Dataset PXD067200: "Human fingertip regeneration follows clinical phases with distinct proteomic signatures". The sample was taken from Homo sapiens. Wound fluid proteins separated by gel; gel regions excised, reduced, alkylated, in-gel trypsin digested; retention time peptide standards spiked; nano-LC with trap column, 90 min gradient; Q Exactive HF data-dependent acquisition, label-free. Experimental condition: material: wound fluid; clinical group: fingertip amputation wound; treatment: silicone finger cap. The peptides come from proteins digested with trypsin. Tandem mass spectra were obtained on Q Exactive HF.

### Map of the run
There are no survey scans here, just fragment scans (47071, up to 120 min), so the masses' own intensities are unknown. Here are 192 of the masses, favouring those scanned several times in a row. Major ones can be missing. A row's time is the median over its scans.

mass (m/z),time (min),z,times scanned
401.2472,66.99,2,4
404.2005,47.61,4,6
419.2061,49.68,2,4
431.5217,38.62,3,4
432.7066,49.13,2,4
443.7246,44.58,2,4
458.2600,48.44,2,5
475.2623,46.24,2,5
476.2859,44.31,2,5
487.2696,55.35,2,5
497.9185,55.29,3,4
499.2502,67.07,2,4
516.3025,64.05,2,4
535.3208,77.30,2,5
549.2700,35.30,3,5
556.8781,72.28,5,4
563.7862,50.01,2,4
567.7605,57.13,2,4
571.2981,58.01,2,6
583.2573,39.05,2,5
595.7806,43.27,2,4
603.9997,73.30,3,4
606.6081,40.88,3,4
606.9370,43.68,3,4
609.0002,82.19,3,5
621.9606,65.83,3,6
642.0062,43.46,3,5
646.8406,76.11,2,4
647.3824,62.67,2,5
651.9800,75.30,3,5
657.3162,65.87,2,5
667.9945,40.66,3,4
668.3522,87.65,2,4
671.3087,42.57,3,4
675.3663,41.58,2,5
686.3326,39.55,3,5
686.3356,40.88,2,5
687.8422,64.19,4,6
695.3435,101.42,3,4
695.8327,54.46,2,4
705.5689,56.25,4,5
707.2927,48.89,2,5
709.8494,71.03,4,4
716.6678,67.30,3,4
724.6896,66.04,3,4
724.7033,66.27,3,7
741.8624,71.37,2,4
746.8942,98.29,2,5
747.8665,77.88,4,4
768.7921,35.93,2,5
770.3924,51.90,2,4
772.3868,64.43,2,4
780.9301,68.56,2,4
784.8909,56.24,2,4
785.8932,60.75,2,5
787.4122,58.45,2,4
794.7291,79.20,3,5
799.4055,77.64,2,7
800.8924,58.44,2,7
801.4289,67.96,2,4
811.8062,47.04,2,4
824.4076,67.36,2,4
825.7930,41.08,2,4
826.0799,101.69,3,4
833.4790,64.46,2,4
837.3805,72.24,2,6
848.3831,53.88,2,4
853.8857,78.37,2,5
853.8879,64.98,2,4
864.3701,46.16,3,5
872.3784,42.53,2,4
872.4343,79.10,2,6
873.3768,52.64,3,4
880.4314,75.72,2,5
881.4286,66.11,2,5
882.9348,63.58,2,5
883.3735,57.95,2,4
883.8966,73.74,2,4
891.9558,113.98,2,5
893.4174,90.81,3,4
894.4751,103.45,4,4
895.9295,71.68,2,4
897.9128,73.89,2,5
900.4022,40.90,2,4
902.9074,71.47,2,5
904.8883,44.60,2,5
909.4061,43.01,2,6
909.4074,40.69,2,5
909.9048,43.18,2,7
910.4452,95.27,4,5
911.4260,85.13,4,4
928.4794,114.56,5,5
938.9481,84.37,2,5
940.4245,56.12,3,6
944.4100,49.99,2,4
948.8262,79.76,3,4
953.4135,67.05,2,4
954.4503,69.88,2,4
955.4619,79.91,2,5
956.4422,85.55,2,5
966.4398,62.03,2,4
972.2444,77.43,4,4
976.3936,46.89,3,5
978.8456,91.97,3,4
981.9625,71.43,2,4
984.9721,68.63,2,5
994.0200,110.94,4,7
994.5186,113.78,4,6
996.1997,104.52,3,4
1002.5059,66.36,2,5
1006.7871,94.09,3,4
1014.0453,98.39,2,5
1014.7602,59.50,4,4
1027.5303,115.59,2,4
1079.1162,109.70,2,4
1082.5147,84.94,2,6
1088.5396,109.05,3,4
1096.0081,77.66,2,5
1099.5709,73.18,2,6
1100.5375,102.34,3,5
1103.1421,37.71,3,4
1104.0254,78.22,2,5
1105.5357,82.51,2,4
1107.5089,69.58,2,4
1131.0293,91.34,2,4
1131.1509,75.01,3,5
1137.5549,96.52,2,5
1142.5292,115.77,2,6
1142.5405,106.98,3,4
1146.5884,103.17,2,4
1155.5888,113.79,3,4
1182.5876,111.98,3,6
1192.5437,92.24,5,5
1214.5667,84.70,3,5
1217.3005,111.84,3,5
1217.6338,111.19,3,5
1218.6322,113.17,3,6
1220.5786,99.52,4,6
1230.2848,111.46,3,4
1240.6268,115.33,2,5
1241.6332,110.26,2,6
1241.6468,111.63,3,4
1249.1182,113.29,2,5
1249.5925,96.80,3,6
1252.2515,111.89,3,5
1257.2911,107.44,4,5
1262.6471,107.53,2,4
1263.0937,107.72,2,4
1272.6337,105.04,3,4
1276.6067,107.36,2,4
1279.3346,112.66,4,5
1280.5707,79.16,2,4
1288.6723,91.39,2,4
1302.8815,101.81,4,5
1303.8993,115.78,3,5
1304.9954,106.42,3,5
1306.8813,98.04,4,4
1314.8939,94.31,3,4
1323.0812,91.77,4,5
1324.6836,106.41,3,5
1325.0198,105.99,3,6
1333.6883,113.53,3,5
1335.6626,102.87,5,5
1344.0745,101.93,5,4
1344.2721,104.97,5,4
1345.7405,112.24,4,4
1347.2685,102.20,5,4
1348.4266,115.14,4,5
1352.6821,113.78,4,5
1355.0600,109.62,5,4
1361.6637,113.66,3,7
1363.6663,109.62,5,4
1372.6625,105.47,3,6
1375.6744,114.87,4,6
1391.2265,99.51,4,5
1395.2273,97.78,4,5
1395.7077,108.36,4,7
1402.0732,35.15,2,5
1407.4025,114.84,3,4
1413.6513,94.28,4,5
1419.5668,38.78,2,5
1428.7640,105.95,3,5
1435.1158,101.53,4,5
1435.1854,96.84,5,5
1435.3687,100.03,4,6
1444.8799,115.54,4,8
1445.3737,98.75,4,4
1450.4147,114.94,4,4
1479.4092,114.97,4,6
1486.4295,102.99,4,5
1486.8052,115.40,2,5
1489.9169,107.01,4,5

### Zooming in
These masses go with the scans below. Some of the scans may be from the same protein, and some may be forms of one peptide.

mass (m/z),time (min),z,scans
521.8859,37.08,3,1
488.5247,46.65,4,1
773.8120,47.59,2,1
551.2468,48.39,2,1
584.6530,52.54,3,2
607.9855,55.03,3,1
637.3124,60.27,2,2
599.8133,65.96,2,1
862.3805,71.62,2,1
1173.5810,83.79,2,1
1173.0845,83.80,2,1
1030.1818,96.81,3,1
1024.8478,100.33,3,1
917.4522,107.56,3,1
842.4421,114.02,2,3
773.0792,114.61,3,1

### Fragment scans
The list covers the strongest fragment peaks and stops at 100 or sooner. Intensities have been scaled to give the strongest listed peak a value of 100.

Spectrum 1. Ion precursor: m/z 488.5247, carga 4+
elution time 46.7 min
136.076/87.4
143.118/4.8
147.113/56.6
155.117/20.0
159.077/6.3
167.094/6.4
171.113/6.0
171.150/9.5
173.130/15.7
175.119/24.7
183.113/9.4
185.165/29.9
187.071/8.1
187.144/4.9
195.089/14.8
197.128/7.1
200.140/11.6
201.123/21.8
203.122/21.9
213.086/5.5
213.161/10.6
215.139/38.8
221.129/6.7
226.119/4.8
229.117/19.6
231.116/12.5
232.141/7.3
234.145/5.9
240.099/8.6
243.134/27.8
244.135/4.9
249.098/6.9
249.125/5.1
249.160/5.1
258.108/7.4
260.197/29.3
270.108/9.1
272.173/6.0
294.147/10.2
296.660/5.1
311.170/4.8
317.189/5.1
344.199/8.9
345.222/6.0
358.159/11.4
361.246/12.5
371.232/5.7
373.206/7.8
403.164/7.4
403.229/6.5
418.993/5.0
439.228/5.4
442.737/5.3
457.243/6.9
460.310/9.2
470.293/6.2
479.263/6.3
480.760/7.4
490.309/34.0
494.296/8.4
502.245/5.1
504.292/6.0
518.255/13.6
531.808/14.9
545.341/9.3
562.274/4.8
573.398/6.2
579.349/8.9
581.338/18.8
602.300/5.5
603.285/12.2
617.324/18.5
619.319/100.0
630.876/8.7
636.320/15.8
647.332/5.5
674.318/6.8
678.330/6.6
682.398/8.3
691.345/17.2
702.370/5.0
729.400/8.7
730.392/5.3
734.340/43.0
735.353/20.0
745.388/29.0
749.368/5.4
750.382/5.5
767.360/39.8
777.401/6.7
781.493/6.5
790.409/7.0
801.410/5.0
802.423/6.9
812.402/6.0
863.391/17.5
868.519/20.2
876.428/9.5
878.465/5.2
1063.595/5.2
Suggested sequence: AKEQYAVVGHSAHIVTLK
P(correct): 99%
Could also be: none
From: Attractin (ATRN, O75882)
Fragment annotation:
y1 147.113
y2 260.197
y3 361.246
y4 460.310
y5 573.398
y7 781.493
y8 868.519
y10^2+ 531.808
y11^2+ 581.338
y12^2+ 630.876
b2 200.140
b4 457.243
b6 691.345
b7 790.409
y9-18^2+ 494.296
b2-17 183.113
b3-18 311.170
b4-18 439.228
b5-18 602.300
b5-17 603.285
b6-17 674.318
immonium Y 136.076

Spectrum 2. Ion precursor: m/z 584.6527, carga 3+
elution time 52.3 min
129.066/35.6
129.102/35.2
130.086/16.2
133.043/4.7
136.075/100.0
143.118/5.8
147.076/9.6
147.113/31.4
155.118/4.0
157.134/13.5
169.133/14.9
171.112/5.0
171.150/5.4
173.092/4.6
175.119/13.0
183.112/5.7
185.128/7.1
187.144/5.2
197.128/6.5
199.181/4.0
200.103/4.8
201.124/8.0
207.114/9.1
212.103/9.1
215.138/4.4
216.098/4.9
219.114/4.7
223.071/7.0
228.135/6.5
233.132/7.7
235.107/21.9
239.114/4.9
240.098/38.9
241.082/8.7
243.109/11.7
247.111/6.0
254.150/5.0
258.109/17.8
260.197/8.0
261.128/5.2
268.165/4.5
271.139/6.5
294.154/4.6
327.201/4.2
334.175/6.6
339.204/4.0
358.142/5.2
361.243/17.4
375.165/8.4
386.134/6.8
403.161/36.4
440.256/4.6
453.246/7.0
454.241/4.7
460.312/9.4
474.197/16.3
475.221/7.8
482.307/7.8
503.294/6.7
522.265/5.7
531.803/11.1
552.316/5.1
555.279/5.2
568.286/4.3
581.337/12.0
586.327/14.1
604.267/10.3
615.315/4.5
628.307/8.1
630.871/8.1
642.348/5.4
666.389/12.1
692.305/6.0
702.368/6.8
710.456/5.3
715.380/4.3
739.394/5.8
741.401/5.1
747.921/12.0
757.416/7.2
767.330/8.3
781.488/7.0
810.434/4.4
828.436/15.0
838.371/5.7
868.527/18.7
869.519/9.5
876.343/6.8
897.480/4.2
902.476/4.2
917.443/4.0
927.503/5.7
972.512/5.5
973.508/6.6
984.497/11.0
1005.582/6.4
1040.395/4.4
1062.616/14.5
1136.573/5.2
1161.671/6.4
Compared with scan 1, this peptide measures about 199.13 Da lighter. Recurring here: that scan's y2, y3, y4, y7, y8, y10^2+, y11^2+ and y12^2+. Moved by the same mass: that scan's b4 to 258.109 (b2 here).
Suggested sequence: EQYAVVGHSAHIVTLK
P(correct): 99%
Could also be: none
From: Attractin (ATRN, O75882)
Fragment annotation:
y1 147.113
y2 260.197
y3 361.243
y4 460.312
y6 710.456
y7 781.488
y8 868.527
y9 1005.582
y9^2+ 503.294
y10 1062.616
y10^2+ 531.803
y11 1161.671
y11^2+ 581.337
y12^2+ 630.871
y13^2+ 666.389
y14^2+ 747.921
b2 258.109
y1-18 129.102
y1-17 130.086
b2-18 240.098
b2-17 241.082
b3-18 403.161
b4-18 474.197
int AV-28 143.118
int AV 171.112
int VT-18 183.112
int TL-28 187.144
int TL-18 197.128
int VT 201.124
int YA-28 207.114
int TL 215.138
int YA 235.107
int VGH 294.154
int AVVG 327.201
int YAV 334.175
immonium Y 136.075
Likely co-fragmented peptide: GGQVSVC(cam)PLPR (2+), giving y1 175.119, b3 243.109, y4 482.307, y6 741.401, y7 828.436, y8 927.503

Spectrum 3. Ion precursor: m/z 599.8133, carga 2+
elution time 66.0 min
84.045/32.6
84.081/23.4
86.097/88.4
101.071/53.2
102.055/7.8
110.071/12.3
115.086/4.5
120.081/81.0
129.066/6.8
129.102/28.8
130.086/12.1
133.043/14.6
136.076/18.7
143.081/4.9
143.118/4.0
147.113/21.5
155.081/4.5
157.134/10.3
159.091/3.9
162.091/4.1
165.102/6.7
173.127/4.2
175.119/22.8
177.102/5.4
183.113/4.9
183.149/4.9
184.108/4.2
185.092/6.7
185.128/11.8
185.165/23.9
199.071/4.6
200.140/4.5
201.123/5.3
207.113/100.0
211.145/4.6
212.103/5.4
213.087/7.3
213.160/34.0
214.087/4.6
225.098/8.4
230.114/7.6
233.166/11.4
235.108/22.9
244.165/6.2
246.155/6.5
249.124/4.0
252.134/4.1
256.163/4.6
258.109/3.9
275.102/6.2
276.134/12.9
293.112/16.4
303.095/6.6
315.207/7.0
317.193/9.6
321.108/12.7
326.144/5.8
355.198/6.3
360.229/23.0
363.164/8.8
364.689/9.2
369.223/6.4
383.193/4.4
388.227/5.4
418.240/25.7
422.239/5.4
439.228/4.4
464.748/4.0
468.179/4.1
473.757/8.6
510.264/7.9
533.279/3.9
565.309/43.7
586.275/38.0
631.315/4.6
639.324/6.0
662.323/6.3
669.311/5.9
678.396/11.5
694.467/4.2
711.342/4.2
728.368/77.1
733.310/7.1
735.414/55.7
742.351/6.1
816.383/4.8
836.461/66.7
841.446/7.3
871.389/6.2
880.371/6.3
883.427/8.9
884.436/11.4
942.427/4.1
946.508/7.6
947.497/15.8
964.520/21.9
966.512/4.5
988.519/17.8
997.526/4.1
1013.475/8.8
Suggested sequence: SFQTGLFTAAR
P(correct): 99%
Could also be: none
From: Vitamin K-dependent protein S (PROS1, P07225)
Fragment annotation:
y1 175.119
y2 246.155
y3 317.193
y4 418.240
y5 565.309
y6 678.396
y7 735.414
y8 836.461
y9 964.520
b2 235.108
b3 363.164
y9-18 946.508
y9-17 947.497
y9-18^2+ 473.757
a2 207.113
int AA-28 115.086
int AA 143.081
int QT-18 212.103
int QT 230.114
int FT 249.124
int FQ 276.134
immonium Q-17 84.045
immonium L/I 86.097
immonium Q 101.071
immonium F 120.081
Likely co-fragmented peptide: SHTLAQC(cam)LGFQEFQK (3+), giving y1 147.113, b2 225.098, b3 326.144, y3 422.239, b4 439.228, b5 510.264, y7 883.427

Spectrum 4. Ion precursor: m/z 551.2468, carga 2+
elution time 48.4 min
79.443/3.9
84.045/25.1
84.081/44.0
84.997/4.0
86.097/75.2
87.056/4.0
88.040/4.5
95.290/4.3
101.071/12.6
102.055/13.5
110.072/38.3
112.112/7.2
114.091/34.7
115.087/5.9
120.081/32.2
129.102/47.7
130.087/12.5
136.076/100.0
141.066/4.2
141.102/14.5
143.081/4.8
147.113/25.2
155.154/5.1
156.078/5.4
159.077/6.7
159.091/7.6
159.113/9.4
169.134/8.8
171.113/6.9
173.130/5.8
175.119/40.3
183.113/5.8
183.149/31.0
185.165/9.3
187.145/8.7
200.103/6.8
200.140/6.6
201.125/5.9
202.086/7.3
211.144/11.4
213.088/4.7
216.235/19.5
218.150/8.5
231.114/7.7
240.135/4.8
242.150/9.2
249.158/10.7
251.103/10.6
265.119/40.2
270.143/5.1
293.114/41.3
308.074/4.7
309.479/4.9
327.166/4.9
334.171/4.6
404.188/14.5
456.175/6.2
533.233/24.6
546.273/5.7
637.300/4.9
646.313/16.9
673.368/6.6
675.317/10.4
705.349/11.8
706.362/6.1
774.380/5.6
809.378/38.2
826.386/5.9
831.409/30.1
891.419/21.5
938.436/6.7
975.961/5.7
Suggested sequence: YEYLEGGDR
P(correct): 99%
Could also be: none
From: Hepatocyte growth factor activator serine protease (HGFAC, Q04756)
Fragment annotation:
y1 175.119
y4 404.188
y5 533.233
y6 646.313
y7 809.378
y8 938.436
b2 293.114
b3 456.175
a2 265.119
immonium E-18 84.045
immonium L/I 86.097
immonium D 88.040
immonium E 102.055
immonium Y 136.076

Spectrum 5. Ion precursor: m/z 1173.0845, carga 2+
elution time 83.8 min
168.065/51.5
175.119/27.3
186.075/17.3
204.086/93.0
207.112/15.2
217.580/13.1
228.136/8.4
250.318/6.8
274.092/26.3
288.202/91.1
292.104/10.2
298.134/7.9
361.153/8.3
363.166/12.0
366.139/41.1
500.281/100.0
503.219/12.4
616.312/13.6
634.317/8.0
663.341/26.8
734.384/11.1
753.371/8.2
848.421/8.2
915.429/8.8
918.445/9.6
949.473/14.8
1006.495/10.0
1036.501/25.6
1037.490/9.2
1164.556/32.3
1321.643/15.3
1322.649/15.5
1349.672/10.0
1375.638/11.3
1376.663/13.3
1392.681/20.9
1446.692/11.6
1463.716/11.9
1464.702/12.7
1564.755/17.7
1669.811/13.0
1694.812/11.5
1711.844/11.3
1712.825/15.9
Compared with scan 3, this peptide measures about 1146.54 Da heavier. The peaks in common include scan 3's b3 and y1. Shifted by that mass: scan 3's y2 to 1392.681 (y12 here), y3 to 1463.716 (y13 here), y4 to 1564.755 (y14 here), y5 to 1711.844 (y15 here).
Suggested sequence: SFQTGLFTAAR(cit)QSTNAYPDLR
P(correct): 90%
Could also be: none
From: Vitamin K-dependent protein S (PROS1, P07225)
Fragment annotation:
y1 175.119
y2 288.202
y4 500.281
y5 663.341
y6 734.384
y7 848.421
y8 949.473
y9 1036.501
y10 1164.556
y11 1321.643
y12 1392.681
y13 1463.716
y14 1564.755
y15 1711.844
b3 363.166
b6 634.317
y12-17 1375.638
y13-17 1446.692
y15-17 1694.812
b5-18 503.219
b6-18 616.312
b10-18 1006.495
a2 207.112
y11 M+1 1322.649

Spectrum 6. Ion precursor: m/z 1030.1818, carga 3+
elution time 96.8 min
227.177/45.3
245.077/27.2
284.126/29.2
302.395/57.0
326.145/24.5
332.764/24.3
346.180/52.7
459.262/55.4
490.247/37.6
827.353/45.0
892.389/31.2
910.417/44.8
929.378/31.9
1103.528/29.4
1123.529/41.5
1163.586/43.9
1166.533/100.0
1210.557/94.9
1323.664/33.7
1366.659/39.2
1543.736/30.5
Suggested sequence: VVM(ox)LVIFGHC(cam)PLYGYISNVQEYDLDK
P(correct): 90%
Could also be: none
From: Attractin (ATRN, O75882)
Fragment annotation:
y4 490.247
y7 910.417
y9 1123.529
y10 1210.557
y11 1323.664
y13 1543.736
b3 346.180
b4 459.262
y7-18 892.389

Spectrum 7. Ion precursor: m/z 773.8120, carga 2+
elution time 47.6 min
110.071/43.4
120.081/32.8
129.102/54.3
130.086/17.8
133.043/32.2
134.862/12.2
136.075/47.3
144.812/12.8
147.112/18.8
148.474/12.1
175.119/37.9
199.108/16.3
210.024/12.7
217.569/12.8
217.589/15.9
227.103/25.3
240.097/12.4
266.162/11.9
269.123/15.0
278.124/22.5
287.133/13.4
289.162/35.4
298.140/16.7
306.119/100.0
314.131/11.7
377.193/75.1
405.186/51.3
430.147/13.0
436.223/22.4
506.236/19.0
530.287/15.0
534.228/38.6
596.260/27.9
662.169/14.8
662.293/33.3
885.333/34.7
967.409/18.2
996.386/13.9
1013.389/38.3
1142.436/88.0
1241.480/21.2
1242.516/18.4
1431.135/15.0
Suggested sequence: (pyro)-QGHVEQC(cam)EC(cam)FGGR
P(correct): 99%
Could also be: none
From: Hepatocyte growth factor activator serine protease (HGFAC, Q04756)
Fragment annotation:
y1 175.119
y3 289.162
y4 436.223
y5 596.260
y7 885.333
y8 1013.389
y9 1142.436
b3 306.119
b4 405.186
b5 534.228
b6 662.293
a3 278.124
a4 377.193
a5 506.236
immonium H 110.071
immonium F 120.081
immonium C(cam) 133.043

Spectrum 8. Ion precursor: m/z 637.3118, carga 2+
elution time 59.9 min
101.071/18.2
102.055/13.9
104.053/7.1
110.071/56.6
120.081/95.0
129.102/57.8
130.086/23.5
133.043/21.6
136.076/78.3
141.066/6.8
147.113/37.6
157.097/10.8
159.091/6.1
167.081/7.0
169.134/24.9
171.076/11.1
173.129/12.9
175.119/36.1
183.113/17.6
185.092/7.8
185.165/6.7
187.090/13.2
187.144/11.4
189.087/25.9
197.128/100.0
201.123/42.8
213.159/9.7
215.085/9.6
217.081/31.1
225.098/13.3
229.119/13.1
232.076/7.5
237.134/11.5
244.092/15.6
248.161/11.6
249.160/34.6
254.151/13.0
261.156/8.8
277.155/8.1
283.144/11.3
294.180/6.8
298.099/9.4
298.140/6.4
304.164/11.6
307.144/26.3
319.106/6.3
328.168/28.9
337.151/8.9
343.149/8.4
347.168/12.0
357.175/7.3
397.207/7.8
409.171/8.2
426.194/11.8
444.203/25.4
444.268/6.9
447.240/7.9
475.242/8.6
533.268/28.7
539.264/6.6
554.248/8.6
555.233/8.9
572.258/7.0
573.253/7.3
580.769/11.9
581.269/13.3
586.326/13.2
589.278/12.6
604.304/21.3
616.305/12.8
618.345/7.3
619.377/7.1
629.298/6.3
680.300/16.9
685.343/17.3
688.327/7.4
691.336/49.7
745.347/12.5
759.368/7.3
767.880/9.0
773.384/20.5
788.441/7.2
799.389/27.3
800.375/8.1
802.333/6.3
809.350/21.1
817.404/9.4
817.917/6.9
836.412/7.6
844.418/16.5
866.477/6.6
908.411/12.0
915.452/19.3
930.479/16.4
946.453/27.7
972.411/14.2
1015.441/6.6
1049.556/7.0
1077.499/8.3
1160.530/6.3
Suggested sequence: no peptide assigned

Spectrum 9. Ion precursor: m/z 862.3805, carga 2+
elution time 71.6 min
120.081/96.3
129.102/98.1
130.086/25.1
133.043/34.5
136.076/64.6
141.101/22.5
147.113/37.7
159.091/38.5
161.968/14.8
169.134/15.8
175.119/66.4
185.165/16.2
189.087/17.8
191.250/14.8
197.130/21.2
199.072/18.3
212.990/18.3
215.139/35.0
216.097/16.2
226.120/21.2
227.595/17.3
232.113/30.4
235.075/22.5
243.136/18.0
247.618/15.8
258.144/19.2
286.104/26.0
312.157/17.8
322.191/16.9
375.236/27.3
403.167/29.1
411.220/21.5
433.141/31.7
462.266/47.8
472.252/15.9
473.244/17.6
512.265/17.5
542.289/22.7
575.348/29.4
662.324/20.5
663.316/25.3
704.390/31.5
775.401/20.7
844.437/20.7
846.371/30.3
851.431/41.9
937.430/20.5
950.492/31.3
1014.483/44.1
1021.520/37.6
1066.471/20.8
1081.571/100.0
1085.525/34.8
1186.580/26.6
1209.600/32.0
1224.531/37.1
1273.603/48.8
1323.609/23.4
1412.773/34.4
Suggested sequence: DM(ox)STSTAYM(ox)ELSSLR
P(correct): 99%
Could also be: none
From: Immunoglobulin heavy variable 1-58 (IGHV1-58, A0A0C4DH39)
Fragment annotation:
y1 175.119
y3 375.236
y4 462.266
y5 575.348
y6 704.390
y7 851.431
y8 1014.483
y9 1085.525
y10 1186.580
y11 1273.603
y8-64 950.492
y11-64 1209.600
b2-64 199.072
b3-64 286.104
b4-18 433.141
a2 235.075
immonium Y 136.076

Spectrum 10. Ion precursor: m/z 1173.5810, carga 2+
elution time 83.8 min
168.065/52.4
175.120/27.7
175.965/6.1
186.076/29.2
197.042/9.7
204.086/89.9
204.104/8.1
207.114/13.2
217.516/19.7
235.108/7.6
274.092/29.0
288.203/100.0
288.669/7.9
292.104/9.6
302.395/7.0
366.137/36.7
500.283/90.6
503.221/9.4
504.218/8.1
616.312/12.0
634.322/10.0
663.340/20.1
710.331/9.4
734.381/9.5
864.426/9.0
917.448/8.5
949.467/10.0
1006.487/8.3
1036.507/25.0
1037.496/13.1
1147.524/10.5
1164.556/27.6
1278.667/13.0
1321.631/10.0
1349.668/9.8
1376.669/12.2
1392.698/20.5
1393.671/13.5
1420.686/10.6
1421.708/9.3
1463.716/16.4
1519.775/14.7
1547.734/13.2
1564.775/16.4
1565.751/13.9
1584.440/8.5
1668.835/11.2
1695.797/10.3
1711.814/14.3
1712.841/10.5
Suggested sequence: SFQTGLFTAARQ(deam)STNAYPDLR picked at isotope +1
P(correct): 80%
Could also be: SFQTGLFTAARQSTN(deam)AYPDLR picked at isotope +1, 10%
From: Vitamin K-dependent protein S (PROS1, P07225)
Fragment annotation under the best match:
y1 175.120
y2 288.203
y4 500.283
y5 663.340
y6 734.381
y8 949.467
y9 1036.507
y11 1321.631
y12 1392.698
y13 1463.716
y14 1564.775
y15 1711.814
b2 235.108
b6 634.322
y10-18 1147.524
y14-17 1547.734
b5-18 503.221
b5-17 504.218
b6-18 616.312
b8-18 864.426
b10-18 1006.487
a2 207.114
precursor-17^2+ 1164.556

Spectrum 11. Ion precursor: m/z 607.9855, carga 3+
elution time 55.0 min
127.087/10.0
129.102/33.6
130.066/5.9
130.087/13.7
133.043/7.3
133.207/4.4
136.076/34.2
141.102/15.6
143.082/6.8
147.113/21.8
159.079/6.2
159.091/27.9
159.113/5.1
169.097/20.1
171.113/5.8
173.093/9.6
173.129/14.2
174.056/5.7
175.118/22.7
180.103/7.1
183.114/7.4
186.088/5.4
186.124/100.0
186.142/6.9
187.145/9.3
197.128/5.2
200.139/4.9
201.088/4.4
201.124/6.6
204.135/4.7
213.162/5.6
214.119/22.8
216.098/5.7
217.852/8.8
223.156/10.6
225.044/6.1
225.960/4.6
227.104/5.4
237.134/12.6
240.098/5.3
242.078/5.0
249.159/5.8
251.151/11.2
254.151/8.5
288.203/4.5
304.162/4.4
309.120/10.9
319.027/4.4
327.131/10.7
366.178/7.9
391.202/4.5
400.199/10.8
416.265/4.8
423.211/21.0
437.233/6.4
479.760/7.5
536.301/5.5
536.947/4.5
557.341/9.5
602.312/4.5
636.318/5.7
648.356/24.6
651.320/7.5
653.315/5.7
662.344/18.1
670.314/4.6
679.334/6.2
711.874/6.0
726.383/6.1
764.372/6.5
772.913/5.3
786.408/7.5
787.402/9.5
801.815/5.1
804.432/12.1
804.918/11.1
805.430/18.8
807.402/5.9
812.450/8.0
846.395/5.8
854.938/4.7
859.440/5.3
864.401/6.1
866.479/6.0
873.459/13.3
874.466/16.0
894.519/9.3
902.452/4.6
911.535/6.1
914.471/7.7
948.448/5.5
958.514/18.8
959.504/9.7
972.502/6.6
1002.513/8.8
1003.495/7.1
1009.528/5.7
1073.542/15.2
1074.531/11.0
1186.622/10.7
Suggested sequence: NVWVHLDGPGVTRPM(ox)K
P(correct): 99%
Could also be: none
From: Coagulation factor XIII A chain (F13A1, P00488)
Fragment annotation:
y1 147.113
y3 391.202
y5 648.356
y7 804.432
y9 958.514
y9^2+ 479.760
y10 1073.542
y11 1186.622
y12^2+ 662.344
y13^2+ 711.874
y14^2+ 804.918
y14^3+ 536.947
b2 214.119
b3 400.199
b5 636.318
y1-18 129.102
y1-17 130.087
y7-17 787.402
y9-64 894.519
a2 186.124
precursor-17^3+ 602.312
int PGV 254.151
int DGPG 327.131
int HLD 366.178
int WVH 423.211
int WVHL 536.301
immonium W 159.091

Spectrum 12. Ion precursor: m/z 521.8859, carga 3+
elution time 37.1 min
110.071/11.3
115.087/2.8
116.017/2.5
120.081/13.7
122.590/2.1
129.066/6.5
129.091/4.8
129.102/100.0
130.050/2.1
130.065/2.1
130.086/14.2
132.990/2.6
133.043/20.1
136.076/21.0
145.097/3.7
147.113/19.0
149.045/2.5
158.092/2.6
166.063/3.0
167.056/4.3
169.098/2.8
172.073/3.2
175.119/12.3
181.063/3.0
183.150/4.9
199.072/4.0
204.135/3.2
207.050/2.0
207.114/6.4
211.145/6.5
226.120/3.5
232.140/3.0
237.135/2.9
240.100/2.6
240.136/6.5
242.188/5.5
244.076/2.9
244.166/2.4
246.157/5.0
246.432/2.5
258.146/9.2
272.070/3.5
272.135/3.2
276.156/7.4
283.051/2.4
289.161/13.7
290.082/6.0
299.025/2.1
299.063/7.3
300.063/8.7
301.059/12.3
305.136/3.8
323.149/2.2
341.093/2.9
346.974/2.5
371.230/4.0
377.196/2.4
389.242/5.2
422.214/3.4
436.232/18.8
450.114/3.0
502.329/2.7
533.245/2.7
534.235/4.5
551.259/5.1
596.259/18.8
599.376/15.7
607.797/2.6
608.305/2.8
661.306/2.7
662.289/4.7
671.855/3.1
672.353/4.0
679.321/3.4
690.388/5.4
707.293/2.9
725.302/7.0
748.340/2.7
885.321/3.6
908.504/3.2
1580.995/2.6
Relative to scan 7, the neutral mass is about 17.03 Da heavier. Shared peaks include that scan's y1, y3, y4, y5 and y7. Shifted by that mass: scan 7's b3 to 323.149, b4 to 422.214, b5 to 551.259, b6 to 679.321.
Suggested sequence: QGHVEQC(cam)EC(cam)FGGR
P(correct): 99%
Could also be: none
From: Hepatocyte growth factor activator serine protease (HGFAC, Q04756)
Fragment annotation:
y1 175.119
y2 232.140
y3 289.161
y4 436.232
y5 596.259
y6 725.302
y7 885.321
b3 323.149
b4 422.214
b5 551.259
b6 679.321
y3-17 272.135
y6-18 707.293
b3-18 305.136
b5-18 533.245
b5-17 534.235
b6-18 661.306
b6-17 662.289
a2 158.092
int C(cam)EC(cam) 450.114
immonium H 110.071
immonium F 120.081
immonium C(cam) 133.043

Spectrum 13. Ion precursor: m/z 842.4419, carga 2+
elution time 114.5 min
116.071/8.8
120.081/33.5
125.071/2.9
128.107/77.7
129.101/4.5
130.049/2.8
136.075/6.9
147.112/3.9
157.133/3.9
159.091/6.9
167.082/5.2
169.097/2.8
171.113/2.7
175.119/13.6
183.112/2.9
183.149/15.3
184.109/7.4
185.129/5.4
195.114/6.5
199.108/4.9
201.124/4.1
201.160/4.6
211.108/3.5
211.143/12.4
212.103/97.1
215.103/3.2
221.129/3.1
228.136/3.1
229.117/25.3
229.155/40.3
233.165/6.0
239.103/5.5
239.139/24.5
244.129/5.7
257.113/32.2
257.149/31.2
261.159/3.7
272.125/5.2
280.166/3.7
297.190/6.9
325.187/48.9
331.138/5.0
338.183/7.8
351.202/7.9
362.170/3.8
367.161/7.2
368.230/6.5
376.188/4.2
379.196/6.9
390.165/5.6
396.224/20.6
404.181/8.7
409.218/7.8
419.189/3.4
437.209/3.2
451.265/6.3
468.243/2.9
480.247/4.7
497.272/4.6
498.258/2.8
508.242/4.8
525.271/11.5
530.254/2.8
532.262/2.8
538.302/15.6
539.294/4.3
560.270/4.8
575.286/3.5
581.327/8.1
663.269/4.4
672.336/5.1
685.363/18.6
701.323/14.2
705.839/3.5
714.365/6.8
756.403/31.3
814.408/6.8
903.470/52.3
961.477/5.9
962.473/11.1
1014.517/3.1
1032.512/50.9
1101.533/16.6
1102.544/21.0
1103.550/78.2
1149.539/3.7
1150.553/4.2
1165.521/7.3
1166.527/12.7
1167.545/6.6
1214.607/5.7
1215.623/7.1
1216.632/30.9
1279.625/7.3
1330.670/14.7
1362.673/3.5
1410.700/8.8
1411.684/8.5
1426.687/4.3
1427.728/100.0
Suggested sequence: (ac)-ITPNLAEFAFSLYR
P(correct): 80%
Could also be: another sequence or form, 20%
From: Alpha-1-antitrypsin (SERPINA1, P01009), if the peptide is right
Fragment annotation:
y1 175.119
y2 338.183
y3 451.265
y4 538.302
y5 685.363
y6 756.403
y7 903.470
y8 1032.512
y9 1103.550
y10 1216.632
y11 1330.670
y12 1427.728
y12^2+ 714.365
b2 257.149
b4 468.243
b5 581.327
y8-17^2+ 508.242
y12-17 1410.700
b2-18 239.139
a1 128.107
a2 229.155
int LA-28 157.133
int TP-28 171.113
int SL-18 183.112
int PN-28 184.109
int LA 185.129
int TP 199.108
int SL 201.124
int PN 212.103
int NL 228.136
int PNL 325.187
int PNLA 396.224
int AEFA 419.189
int PNLAEF 672.336
immonium F 120.081
immonium Y 136.075

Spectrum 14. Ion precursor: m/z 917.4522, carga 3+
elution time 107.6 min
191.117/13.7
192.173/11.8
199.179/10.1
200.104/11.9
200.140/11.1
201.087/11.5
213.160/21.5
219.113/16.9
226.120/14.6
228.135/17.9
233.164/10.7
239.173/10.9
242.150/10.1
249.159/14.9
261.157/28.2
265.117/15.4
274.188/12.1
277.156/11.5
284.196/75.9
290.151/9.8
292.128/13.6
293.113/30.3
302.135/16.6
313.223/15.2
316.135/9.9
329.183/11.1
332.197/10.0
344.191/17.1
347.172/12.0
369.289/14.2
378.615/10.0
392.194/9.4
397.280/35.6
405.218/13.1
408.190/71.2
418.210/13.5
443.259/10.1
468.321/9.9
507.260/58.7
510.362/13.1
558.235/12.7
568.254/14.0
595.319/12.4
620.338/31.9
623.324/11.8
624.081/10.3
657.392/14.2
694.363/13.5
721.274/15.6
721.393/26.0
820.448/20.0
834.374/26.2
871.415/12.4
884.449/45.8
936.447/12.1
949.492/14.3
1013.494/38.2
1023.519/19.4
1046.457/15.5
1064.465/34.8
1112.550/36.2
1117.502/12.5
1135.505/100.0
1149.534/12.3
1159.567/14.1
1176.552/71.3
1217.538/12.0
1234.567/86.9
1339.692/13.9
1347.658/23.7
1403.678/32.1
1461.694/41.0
Suggested sequence: DFGTHYITEAVLGGIYEYTLVM(ox)NK
P(correct): 99%
Could also be: none
From: Complement component C8 beta chain (C8B, P07358)
Fragment annotation:
y2 261.157
y3 408.190
y4 507.260
y5 620.338
y6 721.393
y7 884.449
y8 1013.494
y9 1176.552
y12 1403.678
b5 558.235
b7 834.374
b9 1064.465
b10 1135.505
b10^2+ 568.254
b11 1234.567
b12 1347.658
b14 1461.694
y3-64 344.191
y4-64 443.259
y6-64 657.392
y7-64 820.448
y8-64 949.492
y12-64 1339.692
b9-18 1046.457
b10-18 1117.502
a3 292.128
int EA 201.087
int VL 213.160
int LGG 228.135
int YI-28 249.159
int YT 265.117
int YI 277.156
int AVL 284.196
int YE 293.113
int TEA 302.135

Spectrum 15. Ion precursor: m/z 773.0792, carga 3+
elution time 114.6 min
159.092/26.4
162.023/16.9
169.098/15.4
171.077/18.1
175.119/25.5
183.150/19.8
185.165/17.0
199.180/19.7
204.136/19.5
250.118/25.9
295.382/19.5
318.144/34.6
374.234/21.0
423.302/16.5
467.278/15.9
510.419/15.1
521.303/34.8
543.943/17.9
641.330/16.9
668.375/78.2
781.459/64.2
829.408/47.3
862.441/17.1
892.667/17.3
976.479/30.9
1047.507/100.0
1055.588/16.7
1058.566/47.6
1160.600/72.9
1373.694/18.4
Suggested sequence: ELDRDTVFALVNYIFFK(ac)GK
P(correct): 90%
Could also be: none
From: Alpha-1-antitrypsin (SERPINA1, P01009)
Fragment annotation:
y2 204.136
y3 374.234
y4 521.303
y5 668.375
y6 781.459
y8 1058.566
b7 829.408
b8 976.479
b9 1047.507
b10 1160.600
b12 1373.694

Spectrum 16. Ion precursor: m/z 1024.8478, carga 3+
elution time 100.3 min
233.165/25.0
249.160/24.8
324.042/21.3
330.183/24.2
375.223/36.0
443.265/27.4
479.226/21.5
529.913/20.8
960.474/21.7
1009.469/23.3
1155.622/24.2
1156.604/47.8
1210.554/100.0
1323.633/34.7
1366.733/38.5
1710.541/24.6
Relative to scan 6, this peptide measures about 16.00 Da lighter. Recurring here: scan 6's y10. Moved by the same mass: scan 6's b3 to 330.183, b4 to 443.265.
Suggested sequence: VVMLVIFGHC(cam)PLYGYISNVQEYDLDK
P(correct): 90%
Could also be: none
From: Attractin (ATRN, O75882)
Fragment annotation:
y3 375.223
y8 1009.469
y10 1210.554
y11 1323.633
b3 330.183
b4 443.265
b10 1156.604
b12 1366.733

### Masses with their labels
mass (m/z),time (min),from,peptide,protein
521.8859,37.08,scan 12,QGHVEQC(cam)EC(cam)FGGR,HGFAC
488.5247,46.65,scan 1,AKEQYAVVGHSAHIVTLK,ATRN
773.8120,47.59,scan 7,(pyro)-QGHVEQC(cam)EC(cam)FGGR,HGFAC
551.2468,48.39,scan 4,YEYLEGGDR,HGFAC
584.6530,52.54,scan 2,EQYAVVGHSAHIVTLK,ATRN
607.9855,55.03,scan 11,NVWVHLDGPGVTRPM(ox)K,F13A1
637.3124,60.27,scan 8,unknown,-
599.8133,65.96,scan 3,SFQTGLFTAAR,PROS1
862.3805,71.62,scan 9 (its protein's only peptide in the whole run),DM(ox)STSTAYM(ox)ELSSLR,IGHV1-58 (rests on one peptide)
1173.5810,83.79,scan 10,SFQTGLFTAARQ(deam)STNAYPDLR picked at isotope +1 (uncertain),PROS1
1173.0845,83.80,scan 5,SFQTGLFTAAR(cit)QSTNAYPDLR,PROS1
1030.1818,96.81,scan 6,VVM(ox)LVIFGHC(cam)PLYGYISNVQEYDLDK,ATRN
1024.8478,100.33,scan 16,VVMLVIFGHC(cam)PLYGYISNVQEYDLDK,ATRN
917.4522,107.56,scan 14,DFGTHYITEAVLGGIYEYTLVM(ox)NK,C8B
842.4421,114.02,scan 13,(ac)-ITPNLAEFAFSLYR (uncertain),"SERPINA1, if the peptide is right"
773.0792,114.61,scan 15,ELDRDTVFALVNYIFFK(ac)GK,SERPINA1

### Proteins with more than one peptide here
- Scans 1, 2, 6 and 16: 3 peptides of Attractin (ATRN, O75882). These scans cover residues 438-455 and 459-484 of its 1429 residues.
- Scans 3, 5 and 10: 2 peptides of Vitamin K-dependent protein S (PROS1, P07225). These scans cover residues 91-111 of its 676 residues.
- Scans 4, 7 and 12: 2 peptides of Hepatocyte growth factor activator serine protease (HGFAC, Q04756). These scans cover residues 208-216 and 222-234 of its 655 residues.